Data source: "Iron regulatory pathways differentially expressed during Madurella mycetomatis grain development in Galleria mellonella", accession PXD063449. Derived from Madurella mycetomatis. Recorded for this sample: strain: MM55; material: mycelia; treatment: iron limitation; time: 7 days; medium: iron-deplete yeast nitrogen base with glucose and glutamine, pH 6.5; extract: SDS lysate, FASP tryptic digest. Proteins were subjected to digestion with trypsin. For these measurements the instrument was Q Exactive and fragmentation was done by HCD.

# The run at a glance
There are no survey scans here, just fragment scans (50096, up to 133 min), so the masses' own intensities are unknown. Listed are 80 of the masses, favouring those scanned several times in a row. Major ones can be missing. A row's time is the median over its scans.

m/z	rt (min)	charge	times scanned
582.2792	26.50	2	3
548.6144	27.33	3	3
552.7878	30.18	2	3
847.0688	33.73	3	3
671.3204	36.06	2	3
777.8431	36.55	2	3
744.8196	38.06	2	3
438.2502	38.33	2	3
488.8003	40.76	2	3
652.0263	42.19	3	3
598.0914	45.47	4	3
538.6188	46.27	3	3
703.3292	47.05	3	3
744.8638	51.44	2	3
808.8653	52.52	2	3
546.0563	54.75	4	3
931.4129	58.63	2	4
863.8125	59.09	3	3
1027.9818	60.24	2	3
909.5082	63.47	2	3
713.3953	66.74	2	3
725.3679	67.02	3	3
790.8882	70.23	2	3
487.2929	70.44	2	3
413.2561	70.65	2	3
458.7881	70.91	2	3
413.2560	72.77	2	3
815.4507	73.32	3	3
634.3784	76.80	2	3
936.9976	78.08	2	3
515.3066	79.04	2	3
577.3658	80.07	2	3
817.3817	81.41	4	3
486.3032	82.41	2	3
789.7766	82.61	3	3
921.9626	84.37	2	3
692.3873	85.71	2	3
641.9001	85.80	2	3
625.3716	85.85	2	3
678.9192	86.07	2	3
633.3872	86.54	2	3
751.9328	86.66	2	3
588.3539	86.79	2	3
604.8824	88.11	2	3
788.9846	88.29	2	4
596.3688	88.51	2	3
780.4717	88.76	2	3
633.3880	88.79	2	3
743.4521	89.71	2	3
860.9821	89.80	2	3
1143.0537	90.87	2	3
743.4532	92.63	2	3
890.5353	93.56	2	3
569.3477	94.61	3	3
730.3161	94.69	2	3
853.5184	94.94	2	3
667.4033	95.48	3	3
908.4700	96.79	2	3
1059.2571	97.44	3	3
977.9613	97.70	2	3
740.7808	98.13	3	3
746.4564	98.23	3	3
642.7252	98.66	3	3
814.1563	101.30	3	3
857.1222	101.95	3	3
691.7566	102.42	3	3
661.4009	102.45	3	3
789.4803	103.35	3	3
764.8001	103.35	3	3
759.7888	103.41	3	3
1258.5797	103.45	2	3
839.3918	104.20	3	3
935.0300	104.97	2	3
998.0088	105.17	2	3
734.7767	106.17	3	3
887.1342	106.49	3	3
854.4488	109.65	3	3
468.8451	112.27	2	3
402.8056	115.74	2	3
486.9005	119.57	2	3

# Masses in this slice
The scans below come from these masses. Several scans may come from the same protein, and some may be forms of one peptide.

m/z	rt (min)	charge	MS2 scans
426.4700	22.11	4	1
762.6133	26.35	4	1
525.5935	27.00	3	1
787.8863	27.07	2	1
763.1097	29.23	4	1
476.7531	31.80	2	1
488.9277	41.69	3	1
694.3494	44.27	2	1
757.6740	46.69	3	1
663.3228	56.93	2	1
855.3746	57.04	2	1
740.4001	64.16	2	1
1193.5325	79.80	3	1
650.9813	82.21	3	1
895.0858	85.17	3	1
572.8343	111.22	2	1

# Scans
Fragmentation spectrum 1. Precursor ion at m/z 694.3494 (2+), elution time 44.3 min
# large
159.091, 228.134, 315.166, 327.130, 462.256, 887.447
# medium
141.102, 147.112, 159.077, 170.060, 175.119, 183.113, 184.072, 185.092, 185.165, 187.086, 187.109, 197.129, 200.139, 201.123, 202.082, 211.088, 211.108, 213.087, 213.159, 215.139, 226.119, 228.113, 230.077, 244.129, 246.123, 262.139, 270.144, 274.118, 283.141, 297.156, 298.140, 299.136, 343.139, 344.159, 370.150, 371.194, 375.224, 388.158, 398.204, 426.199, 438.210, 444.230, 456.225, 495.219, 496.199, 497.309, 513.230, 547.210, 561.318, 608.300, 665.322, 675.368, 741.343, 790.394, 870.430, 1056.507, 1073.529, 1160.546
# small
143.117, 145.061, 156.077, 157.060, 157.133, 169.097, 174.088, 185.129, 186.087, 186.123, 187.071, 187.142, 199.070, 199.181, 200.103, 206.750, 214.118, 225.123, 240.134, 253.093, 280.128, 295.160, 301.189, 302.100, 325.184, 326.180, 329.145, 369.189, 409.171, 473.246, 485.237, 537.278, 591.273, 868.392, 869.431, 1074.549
Fragment annotation: {"y1+": 147.112, "y2+": 262.139, "y3+": 375.224, "y4+": 462.256, "y5+": 561.318, "y6+": 675.368, "y7+": 790.394, "y8+": 887.447, "y8++": 444.230, "y9+": 1073.529, "b2+": 228.134, "b3+": 315.166, "y2-H2O+": 244.129, "y8-H2O+": 869.431, "y9-NH3+": 1056.507, "b2-NH3+": 211.108, "b3-H2O+": 297.156, "b3-NH3+": 298.140, "a2+": 200.139, "VS-H2O internal": 169.097, "NS-CO internal": 174.088, "SL-H2O internal": 183.113, "NS-H2O internal": 184.072, "PD-CO internal": 185.092, "NV-CO internal": 186.123, "VS internal": 187.109, "SL internal": 201.123, "NS internal": 202.082, "PD internal": 213.087, "NV internal": 214.118, "DN internal": 230.077, "SW-CO internal": 246.123, "SW internal": 274.118, "PDN internal": 327.130, "DNV internal": 329.145, "PDNV internal": 426.199, "PDNVS internal": 513.230, "imm. W": 159.091}
Best match: LNSWPDNVSLDK
Estimated confidence: 0.99

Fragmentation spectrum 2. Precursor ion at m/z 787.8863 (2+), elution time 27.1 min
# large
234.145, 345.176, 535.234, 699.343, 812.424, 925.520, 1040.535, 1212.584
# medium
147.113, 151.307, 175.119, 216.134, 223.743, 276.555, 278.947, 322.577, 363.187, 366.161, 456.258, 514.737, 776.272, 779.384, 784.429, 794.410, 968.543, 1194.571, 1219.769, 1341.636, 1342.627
Fragment annotation: {"y1+": 147.113, "y2+": 234.145, "y3+": 363.187, "y5+": 535.234, "b4+": 456.258, "b7+": 699.343, "b8+": 812.424, "b9+": 925.520, "b10+": 1040.535, "b12+": 1212.584, "b13+": 1341.636, "y2-H2O+": 216.134, "y3-H2O+": 345.176, "b8-H2O+": 794.410, "b12-H2O+": 1194.571, "a8+": 784.429}
Best match: EGIRGEGILDGDESK
Estimated confidence: 0.99

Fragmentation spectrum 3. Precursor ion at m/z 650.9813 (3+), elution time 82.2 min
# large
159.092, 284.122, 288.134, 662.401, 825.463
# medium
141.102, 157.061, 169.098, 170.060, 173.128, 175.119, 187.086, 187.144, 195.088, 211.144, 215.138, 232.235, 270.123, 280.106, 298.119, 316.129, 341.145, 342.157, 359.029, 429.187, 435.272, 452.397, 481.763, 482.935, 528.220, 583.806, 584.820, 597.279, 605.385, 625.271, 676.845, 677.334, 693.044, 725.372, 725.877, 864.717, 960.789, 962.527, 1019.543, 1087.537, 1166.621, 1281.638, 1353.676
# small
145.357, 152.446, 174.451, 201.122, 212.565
Fragment annotation: {"y1+": 175.119, "y3+": 435.272, "y5+": 605.385, "y6+": 662.401, "y7+": 825.463, "y8+": 962.527, "y8++": 481.763, "y9+": 1019.543, "y10+": 1166.621, "y10++": 583.806, "y11+": 1281.638, "y12++": 676.845, "y13++": 725.372, "b2+": 316.129, "b2-H2O+": 298.119, "a2+": 288.134, "PA-CO internal": 141.102, "PA internal": 169.098, "GH internal": 195.088, "PAD internal": 284.122, "FGH internal": 342.157, "PADFGH internal": 625.271, "imm. W": 159.092, "y13++ isotope": 725.877}
Best match: EWWPADFGHYGGLFIR
Estimated confidence: 0.99

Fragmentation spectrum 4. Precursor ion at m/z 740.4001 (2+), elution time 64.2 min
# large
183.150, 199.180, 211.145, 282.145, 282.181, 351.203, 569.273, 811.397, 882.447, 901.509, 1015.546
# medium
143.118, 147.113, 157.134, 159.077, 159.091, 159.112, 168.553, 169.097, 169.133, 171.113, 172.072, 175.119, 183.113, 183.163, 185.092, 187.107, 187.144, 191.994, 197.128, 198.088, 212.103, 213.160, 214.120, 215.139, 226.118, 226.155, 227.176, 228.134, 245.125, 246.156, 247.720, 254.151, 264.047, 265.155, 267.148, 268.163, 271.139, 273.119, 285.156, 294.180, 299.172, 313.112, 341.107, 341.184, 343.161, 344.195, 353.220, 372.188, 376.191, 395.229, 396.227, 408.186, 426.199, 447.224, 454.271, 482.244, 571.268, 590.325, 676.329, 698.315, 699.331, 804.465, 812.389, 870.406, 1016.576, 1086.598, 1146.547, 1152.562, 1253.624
Fragment annotation: {"y1+": 147.113, "y2+": 294.180, "y3+": 351.203, "y4+": 482.244, "y5+": 569.273, "y6+": 698.315, "y7+": 811.397, "y8+": 882.447, "y11+": 1152.562, "y12+": 1253.624, "b2+": 227.176, "a2+": 199.180, "GNV internal": 271.139, "TGN internal": 273.119, "NVA internal": 285.156, "TGNV internal": 372.188}
Best match: LLTGNVALESMGFK
Estimated confidence: 0.99

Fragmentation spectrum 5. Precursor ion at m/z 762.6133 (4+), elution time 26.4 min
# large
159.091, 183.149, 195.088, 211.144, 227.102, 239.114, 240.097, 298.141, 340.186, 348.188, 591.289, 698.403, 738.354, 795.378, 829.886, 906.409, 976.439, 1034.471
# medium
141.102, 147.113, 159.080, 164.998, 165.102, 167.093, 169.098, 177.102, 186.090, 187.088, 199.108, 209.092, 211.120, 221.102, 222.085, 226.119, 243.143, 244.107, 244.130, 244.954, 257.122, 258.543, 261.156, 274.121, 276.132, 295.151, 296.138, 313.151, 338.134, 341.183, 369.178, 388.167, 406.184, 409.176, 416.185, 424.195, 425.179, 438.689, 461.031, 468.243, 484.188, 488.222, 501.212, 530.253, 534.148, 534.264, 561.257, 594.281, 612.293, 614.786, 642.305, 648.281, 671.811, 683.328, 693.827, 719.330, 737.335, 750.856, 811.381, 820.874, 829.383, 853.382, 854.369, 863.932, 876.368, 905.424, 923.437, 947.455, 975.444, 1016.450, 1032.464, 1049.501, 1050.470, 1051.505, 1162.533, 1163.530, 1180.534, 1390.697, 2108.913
Fragment annotation: {"y1+": 147.113, "y2+": 261.156, "y3+": 348.188, "y4+": 534.264, "y5+": 591.289, "y6+": 738.354, "y7+": 795.378, "y8+": 923.437, "y9+": 1051.505, "y10+": 1180.534, "y12+": 1390.697, "b2+": 239.114, "b3+": 296.138, "b5+": 424.195, "b6+": 561.257, "b7+": 648.281, "b9+": 876.368, "b9++": 438.689, "b10+": 975.444, "b10++": 488.222, "b11+": 1032.464, "b14++": 693.827, "b17++": 829.383, "y2-H2O+": 243.143, "y2-NH3+": 244.130, "y8-H2O+": 905.424, "y8-NH3+": 906.409, "y9-NH3+": 1034.471, "y10-H2O+": 1162.533, "y10-NH3+": 1163.530, "b2-H2O+": 221.102, "b5-H2O+": 406.184, "b17-NH3++": 820.874, "a2+": 211.120, "AP-CO internal": 141.102, "HG-CO internal": 167.093, "AP internal": 169.098, "PI-CO internal": 183.149, "HG internal": 195.088, "EP-CO internal": 199.108, "EP-H2O internal": 209.092, "PI internal": 211.144, "EP internal": 227.102, "GW internal": 244.107, "QQ internal": 257.122, "PEA internal": 298.141, "PIE internal": 340.186, "PEAA internal": 369.178, "PIEQ internal": 468.243, "imm. W": 159.091, "b17++ isotope": 829.886, "b10+ isotope": 976.439}
Best match: THGAGHSNNVGKEPEAAPIEQQGFGWSNK
Estimated confidence: 0.99

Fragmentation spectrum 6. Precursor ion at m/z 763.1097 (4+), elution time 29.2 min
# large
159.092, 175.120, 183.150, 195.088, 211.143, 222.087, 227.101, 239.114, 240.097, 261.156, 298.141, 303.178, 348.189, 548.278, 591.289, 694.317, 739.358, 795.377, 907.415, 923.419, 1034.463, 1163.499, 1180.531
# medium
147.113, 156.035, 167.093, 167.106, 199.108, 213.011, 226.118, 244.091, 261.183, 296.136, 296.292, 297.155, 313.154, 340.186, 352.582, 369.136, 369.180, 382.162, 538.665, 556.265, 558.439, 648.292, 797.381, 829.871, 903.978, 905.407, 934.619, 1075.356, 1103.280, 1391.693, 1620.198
Fragment annotation: {"y1+": 147.113, "y2+": 261.156, "y3+": 348.189, "y5+": 591.289, "y7+": 795.377, "y8+": 923.419, "y10+": 1180.531, "b2+": 239.114, "b3+": 296.136, "b7+": 648.292, "b8++": 382.162, "b14++": 694.317, "b17++": 829.871, "y9-NH3+": 1034.463, "y10-NH3+": 1163.499, "PEA internal": 298.141, "PIE internal": 340.186, "imm. W": 159.092}
Best match: THGAGHSN(+0.98)NVGKEPEAAPIEQQGFGWSNK with an M+1 precursor
Estimated confidence: 0.70
Not ruled out: THGAGHSNN(+0.98)VGKEPEAAPIEQQGFGWSNK with an M+1 precursor (0.20)

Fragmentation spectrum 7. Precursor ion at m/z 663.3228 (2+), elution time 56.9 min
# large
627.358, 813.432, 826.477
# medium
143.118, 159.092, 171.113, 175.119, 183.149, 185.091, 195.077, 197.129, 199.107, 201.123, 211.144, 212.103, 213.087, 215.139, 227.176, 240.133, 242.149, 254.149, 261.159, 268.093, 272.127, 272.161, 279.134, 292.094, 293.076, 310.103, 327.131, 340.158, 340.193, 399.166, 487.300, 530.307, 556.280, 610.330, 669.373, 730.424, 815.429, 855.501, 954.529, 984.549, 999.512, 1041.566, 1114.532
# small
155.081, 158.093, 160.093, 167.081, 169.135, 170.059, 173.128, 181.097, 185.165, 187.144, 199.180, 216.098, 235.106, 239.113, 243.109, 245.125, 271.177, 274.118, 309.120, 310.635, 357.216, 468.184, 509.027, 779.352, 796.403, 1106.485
Fragment annotation: {"y1+": 175.119, "y4+": 530.307, "y5+": 627.358, "y6+": 813.432, "y7+": 999.512, "y8+": 1114.532, "b2+": 212.103, "b3+": 327.131, "y1-NH3+": 158.093, "y2-NH3+": 271.177, "y5-NH3+": 610.330, "y6-NH3+": 796.403, "b2-NH3+": 195.077, "b3-H2O+": 309.120, "b3-NH3+": 310.103, "PD-CO internal": 185.091, "PD internal": 213.087, "QL internal": 242.149, "NQ internal": 243.109, "PDW internal": 399.166, "imm. W": 159.092, "imm. W isotope": 160.093}
Best match: NPDWWPNQLR
Estimated confidence: 0.99

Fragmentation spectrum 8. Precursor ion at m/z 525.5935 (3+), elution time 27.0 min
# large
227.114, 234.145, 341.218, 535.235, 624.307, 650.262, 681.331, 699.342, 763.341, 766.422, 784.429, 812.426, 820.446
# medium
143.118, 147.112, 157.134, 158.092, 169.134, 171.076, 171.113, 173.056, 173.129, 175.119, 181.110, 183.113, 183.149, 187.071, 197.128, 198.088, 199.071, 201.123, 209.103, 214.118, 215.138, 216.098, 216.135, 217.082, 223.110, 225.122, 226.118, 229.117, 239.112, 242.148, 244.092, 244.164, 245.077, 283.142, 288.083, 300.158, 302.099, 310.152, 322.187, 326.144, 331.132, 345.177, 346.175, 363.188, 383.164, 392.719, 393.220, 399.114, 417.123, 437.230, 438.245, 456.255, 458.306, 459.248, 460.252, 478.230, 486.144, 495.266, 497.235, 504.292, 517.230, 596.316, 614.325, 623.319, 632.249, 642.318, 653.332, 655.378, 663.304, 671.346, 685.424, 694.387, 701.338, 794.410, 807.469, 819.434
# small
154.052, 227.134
Same neutral mass as scan 2, in a different charge state and at about the same time. Shared peaks include scan 2's b4+, b7+, b8+, y1+, y2+, y3+ and y5+.
Fragment annotation: {"y1+": 147.112, "y2+": 234.145, "y3+": 363.188, "y5+": 535.235, "y6+": 650.262, "y7+": 763.341, "b2+": 187.071, "b3+": 300.158, "b4+": 456.255, "b6+": 642.318, "b7+": 699.342, "b8+": 812.426, "y2-H2O+": 216.135, "y3-H2O+": 345.177, "y5-H2O+": 517.230, "y6-H2O+": 632.249, "b4-H2O+": 438.245, "b5-H2O+": 495.266, "b6-H2O+": 624.307, "b7-H2O+": 681.331, "b8-H2O+": 794.410, "a6+": 614.325, "a7+": 671.346, "a8+": 784.429, "GI-CO internal": 143.118, "GI internal": 171.113, "DG internal": 173.056, "ES-H2O internal": 199.071, "LD-CO internal": 201.123, "ES internal": 217.082, "LD internal": 229.117, "GEG internal": 244.092, "DE internal": 245.077, "DGD internal": 288.083, "GDE internal": 302.099, "DGDE internal": 417.123}
Best match: EGIRGEGILDGDESK
Estimated confidence: 0.99

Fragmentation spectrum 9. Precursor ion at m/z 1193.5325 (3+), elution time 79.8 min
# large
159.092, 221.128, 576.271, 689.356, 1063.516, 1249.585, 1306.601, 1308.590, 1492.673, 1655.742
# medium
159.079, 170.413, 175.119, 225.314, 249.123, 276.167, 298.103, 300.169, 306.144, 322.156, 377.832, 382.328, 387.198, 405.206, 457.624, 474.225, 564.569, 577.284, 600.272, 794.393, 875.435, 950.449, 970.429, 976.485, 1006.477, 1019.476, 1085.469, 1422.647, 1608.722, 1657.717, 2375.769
Fragment annotation: {"y1+": 175.119, "y2+": 276.167, "y3+": 405.206, "y5+": 576.271, "y6+": 689.356, "y7+": 875.435, "y8+": 976.485, "y9+": 1063.516, "y11+": 1249.585, "y12+": 1306.601, "y13+": 1492.673, "y14+": 1655.742, "b2+": 249.123, "b3+": 306.144, "b8+": 794.393, "b10+": 1006.477, "b13+": 1422.647, "b15+": 1608.722, "y3-H2O+": 387.198, "a2+": 221.128, "WL internal": 300.169, "imm. W": 159.092}
Best match: TFGFAGGRPDTWEADESVYWGGESTWLGNETR
Estimated confidence: 0.99

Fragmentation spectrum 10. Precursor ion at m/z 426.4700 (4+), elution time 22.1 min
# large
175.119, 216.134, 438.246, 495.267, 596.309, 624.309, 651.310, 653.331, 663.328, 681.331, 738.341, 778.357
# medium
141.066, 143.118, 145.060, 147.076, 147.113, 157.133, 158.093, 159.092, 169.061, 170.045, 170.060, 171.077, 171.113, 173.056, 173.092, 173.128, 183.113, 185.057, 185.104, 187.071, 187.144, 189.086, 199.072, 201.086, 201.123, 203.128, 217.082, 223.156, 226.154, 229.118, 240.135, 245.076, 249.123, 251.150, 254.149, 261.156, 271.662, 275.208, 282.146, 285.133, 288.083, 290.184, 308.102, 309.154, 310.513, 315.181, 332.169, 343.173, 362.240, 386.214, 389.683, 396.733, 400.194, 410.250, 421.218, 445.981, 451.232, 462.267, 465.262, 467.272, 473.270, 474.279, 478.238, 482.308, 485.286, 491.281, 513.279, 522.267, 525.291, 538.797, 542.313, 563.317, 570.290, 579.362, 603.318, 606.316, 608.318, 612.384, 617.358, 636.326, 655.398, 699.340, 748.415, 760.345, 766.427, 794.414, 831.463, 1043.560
Compared with scan 8, this peptide measures about 128.09 Da heavier. The peaks in common include scan 8's b2+, b7+ and y1+. Moved by the same mass: scan 8's y2+ to 362.240 (y3+ here), y3+ to 491.281 (y4+ here), y5+ to 663.328 (y6+ here), y6+ to 778.357 (y7+ here).
Fragment annotation: {"y1+": 147.113, "y2+": 275.208, "y3+": 362.240, "y4+": 491.281, "y5+": 606.316, "y6+": 663.328, "y6++": 332.169, "y7+": 778.357, "y7++": 389.683, "y12++": 624.309, "b2+": 187.071, "b5+": 513.279, "b7+": 699.340, "y4-H2O+": 473.270, "y7-H2O+": 760.345, "y10-H2O++": 522.267, "b2-H2O+": 169.061, "b3-H2O+": 282.146, "b4-H2O+": 438.246, "b5-H2O+": 495.267, "b7-H2O+": 681.331, "b8-H2O+": 794.414, "a5+": 485.286, "DGD internal": 288.083, "RGE internal": 343.173, "RGEG internal": 400.194}
Best match: EGIRGEGILDGDESKK
Estimated confidence: 0.99

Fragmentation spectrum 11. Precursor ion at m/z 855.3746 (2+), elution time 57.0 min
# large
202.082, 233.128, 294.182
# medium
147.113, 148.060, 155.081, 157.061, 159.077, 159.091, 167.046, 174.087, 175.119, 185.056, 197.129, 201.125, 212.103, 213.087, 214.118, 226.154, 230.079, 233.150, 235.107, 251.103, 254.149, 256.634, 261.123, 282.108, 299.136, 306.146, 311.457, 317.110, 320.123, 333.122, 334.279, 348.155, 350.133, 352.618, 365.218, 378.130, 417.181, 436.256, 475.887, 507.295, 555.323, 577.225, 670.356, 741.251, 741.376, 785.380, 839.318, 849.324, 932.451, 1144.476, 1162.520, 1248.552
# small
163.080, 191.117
Fragment annotation: {"y1+": 147.113, "y2+": 294.182, "y3+": 365.218, "y4+": 436.256, "y5+": 507.295, "y6+": 670.356, "y7+": 785.380, "y8+": 932.451, "y11+": 1248.552, "b2+": 202.082, "b3+": 299.136, "b2-NH3+": 185.056, "b3-NH3+": 282.108, "a2+": 174.087, "AAA internal": 214.118, "YAA internal": 306.146, "SND internal": 317.110, "PYS internal": 348.155, "DYA internal": 350.133, "DFD internal": 378.130, "PYSND internal": 577.225}
Best match: SNPYSNDFDYAAAFK
Estimated confidence: 0.99

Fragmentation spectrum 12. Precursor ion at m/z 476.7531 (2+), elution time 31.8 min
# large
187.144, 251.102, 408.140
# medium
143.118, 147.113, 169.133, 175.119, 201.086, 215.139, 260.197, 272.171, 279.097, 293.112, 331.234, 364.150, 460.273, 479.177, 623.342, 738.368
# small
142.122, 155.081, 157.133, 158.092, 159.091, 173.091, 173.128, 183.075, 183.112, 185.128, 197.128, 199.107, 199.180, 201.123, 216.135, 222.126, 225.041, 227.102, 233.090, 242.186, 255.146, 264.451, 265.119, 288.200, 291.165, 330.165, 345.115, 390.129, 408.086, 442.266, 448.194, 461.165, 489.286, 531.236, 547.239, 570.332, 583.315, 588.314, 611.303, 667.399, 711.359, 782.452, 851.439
Fragment annotation: {"y1+": 147.113, "y2+": 260.197, "y3+": 331.234, "y4+": 460.273, "y5+": 623.342, "y6+": 738.368, "y7+": 851.439, "b2+": 215.139, "b3+": 330.165, "y2-H2O+": 242.186, "y4-H2O+": 442.266, "y4-NH3++": 222.126, "b2-H2O+": 197.128, "a2+": 187.144, "AL-CO internal": 157.133, "EA-CO internal": 173.091, "EA-H2O internal": 183.075, "AL internal": 185.128, "EA internal": 201.086, "DY-CO internal": 251.102, "YE-CO internal": 265.119, "DY internal": 279.097, "YE internal": 293.112, "YEA internal": 364.150, "DYE-H2O internal": 390.129, "DYE internal": 408.140, "DYEA internal": 479.177}
Best match: TLDYEALK
Estimated confidence: 0.99

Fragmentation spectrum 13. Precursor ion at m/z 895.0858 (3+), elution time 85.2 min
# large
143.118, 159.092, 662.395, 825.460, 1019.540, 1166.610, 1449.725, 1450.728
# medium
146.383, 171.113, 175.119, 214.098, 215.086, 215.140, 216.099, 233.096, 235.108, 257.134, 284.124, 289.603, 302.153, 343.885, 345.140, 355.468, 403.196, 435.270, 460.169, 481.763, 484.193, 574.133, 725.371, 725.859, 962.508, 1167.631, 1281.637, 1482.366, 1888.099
Against scan 3, the neutral mass is about 732.31 Da heavier. The peaks in common include scan 3's y3+, y6+, y7+, y8++, y9+, y10+, y11+ and y13++.
Fragment annotation: {"y1+": 175.119, "y3+": 435.270, "y6+": 662.395, "y7+": 825.460, "y8++": 481.763, "y9+": 1019.540, "y10+": 1166.610, "y11+": 1281.637, "y13+": 1449.725, "y13++": 725.371, "b2+": 171.113, "b3+": 302.153, "b4+": 403.196, "a2+": 143.118, "MT-H2O internal": 215.086, "SQ internal": 216.099, "MT internal": 233.096, "PAD internal": 284.124, "SQE internal": 345.140, "DSQE internal": 460.169, "imm. W": 159.092, "y13+ isotope": 1450.728}
Best match: AVMTDSQEWWPADFGHYGGLFIR
Estimated confidence: 0.99

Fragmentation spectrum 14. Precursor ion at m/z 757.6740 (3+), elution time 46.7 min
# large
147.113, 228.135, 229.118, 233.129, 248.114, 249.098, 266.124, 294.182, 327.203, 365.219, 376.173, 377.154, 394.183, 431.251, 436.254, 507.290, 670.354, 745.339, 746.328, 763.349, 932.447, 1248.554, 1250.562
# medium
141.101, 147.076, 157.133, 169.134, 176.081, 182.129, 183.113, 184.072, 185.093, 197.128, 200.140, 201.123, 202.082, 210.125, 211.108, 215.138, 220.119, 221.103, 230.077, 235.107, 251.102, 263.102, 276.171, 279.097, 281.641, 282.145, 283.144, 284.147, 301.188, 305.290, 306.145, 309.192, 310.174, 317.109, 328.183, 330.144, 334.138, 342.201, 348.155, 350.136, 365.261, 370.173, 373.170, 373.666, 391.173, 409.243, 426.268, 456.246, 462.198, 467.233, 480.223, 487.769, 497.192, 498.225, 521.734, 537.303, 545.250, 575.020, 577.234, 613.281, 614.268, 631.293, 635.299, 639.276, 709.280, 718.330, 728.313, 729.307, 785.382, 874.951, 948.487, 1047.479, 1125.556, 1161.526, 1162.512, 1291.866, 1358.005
Compared with scan 11, this peptide measures about 561.27 Da heavier. Recurring here: that scan's y2+, y3+, y4+, y5+, y6+, y7+, y8+ and y11+. Shifted by that mass: scan 11's b2+ to 763.349 (b7+ here).
Fragment annotation: {"y1+": 147.113, "y2+": 294.182, "y3+": 365.219, "y3++": 183.113, "y4+": 436.254, "y5+": 507.290, "y6+": 670.354, "y7+": 785.382, "y8+": 932.447, "y9+": 1047.479, "y10+": 1161.526, "y11+": 1248.554, "b2+": 266.124, "b3+": 394.183, "b5++": 281.641, "b7+": 763.349, "y2-H2O+": 276.171, "b2-H2O+": 248.114, "b2-NH3+": 249.098, "b3-H2O+": 376.173, "b3-NH3+": 377.154, "b5-NH3+": 545.250, "b6-H2O+": 631.293, "b7-H2O+": 745.339, "b7-NH3+": 746.328, "b7-H2O++": 373.170, "b7-NH3++": 373.666, "SN-H2O internal": 184.072, "SN internal": 202.082, "ND internal": 230.077, "YA internal": 235.107, "YS internal": 251.102, "DF internal": 263.102, "DY internal": 279.097, "YAA internal": 306.145, "SND internal": 317.109, "PYS-H2O internal": 330.144, "PYS internal": 348.155, "DYA internal": 350.136, "PASN internal": 370.173, "SNPY internal": 462.198}
Best match: QHQPASNPYSNDFDYAAAFK
Estimated confidence: 0.99

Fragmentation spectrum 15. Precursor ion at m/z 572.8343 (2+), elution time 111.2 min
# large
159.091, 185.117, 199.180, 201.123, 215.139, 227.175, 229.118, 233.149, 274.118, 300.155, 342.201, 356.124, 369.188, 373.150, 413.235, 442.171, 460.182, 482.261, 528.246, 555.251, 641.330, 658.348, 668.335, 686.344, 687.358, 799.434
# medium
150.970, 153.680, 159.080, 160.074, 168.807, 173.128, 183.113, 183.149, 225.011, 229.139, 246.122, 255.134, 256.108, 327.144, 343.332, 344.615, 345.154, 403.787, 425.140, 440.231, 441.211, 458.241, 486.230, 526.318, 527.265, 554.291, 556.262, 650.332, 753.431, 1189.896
Fragment annotation: {"y2+": 233.149, "b2+": 201.123, "b4+": 458.241, "b6+": 686.344, "b7+": 799.434, "y2-H2O+": 215.139, "b2-H2O+": 183.113, "b3-H2O+": 369.188, "b4-H2O+": 440.231, "b5-H2O+": 555.251, "b6-H2O+": 668.335, "a2+": 173.128, "ADL internal": 300.155, "SWA-H2O internal": 327.144, "DLL internal": 342.201, "SWA internal": 345.154, "WAD internal": 373.150, "SWAD internal": 460.182, "WADL internal": 486.230, "imm. W": 159.091}
Best match: ISWADLLLLT
Estimated confidence: 0.99

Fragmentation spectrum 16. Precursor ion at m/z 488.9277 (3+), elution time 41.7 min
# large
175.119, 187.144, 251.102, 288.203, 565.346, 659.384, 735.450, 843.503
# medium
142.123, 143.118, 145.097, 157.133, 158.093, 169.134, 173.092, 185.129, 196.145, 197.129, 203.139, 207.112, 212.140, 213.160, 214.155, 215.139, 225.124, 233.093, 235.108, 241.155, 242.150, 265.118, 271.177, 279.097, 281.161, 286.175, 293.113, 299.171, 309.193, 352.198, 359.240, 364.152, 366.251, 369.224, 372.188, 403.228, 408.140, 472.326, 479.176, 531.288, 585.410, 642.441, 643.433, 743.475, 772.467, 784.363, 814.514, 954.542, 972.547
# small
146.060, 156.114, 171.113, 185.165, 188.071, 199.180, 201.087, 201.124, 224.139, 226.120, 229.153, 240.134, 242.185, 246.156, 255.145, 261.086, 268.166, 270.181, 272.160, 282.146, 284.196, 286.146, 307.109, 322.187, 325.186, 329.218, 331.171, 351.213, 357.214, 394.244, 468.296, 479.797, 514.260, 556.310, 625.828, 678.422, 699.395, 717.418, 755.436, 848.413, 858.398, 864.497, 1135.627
Relative to scan 12, this peptide measures about 512.27 Da heavier. Shared peaks include scan 12's b2+. Moved by the same mass: scan 12's y1+ to 659.384 (y5+ here), y2+ to 772.467 (y6+ here), y3+ to 843.503 (y7+ here), y4+ to 972.547 (y8+ here).
Fragment annotation: {"y1+": 175.119, "y2+": 288.203, "y3+": 403.228, "y4+": 531.288, "y5+": 659.384, "y6+": 772.467, "y7+": 843.503, "y8+": 972.547, "y10++": 625.828, "b2+": 215.139, "y1-NH3+": 158.093, "y2-NH3+": 271.177, "y4-NH3+": 514.260, "y6-NH3+": 755.436, "y8-H2O+": 954.542, "b2-H2O+": 197.129, "a2+": 187.144, "YEA internal": 364.152, "KQD internal": 372.188, "DYE internal": 408.140, "DYEA internal": 479.176}
Best match: TLDYEALKQDLR
Estimated confidence: 0.99
Another precursor seems to contribute: QLGLPVPPR, charge 2, m/z 488.80; its peaks: b2+ 242.150, b3+ 299.171, y3+ 369.224, y4+ 468.296, y5+ 565.346, y7+ 735.450

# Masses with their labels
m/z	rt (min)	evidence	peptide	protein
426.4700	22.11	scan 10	EGIRGEGILDGDESKK	katG
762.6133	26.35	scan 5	THGAGHSNNVGKEPEAAPIEQQGFGWSNK	katG
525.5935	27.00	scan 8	EGIRGEGILDGDESK	katG
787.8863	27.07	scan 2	EGIRGEGILDGDESK	katG
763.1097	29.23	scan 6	THGAGHSN(+0.98)NVGKEPEAAPIEQQGFGWSNK with an M+1 precursor (uncertain)	katG
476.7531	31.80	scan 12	TLDYEALK	katG
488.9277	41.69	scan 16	TLDYEALKQDLR	katG
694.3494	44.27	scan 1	LNSWPDNVSLDK	katG
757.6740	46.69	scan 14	QHQPASNPYSNDFDYAAAFK	katG
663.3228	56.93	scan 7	NPDWWPNQLR	katG
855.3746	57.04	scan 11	SNPYSNDFDYAAAFK	katG
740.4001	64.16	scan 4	LLTGNVALESMGFK	katG
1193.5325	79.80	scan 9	TFGFAGGRPDTWEADESVYWGGESTWLGNETR	katG
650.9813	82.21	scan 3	EWWPADFGHYGGLFIR	katG
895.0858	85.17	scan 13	AVMTDSQEWWPADFGHYGGLFIR	katG
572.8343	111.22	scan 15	ISWADLLLLT	katG

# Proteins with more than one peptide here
- Scans 1, 2, 3, 4, 5, 6, 7, 8, 9, 10, 11, 12, 13, 14, 15 and 16: 14 peptides of Catalase-peroxidase (katG, A0A175WC99). These scans cover residues 18-27, 33-87, 115-126, 142-194, 200-215 and 284-312 of its 753 residues.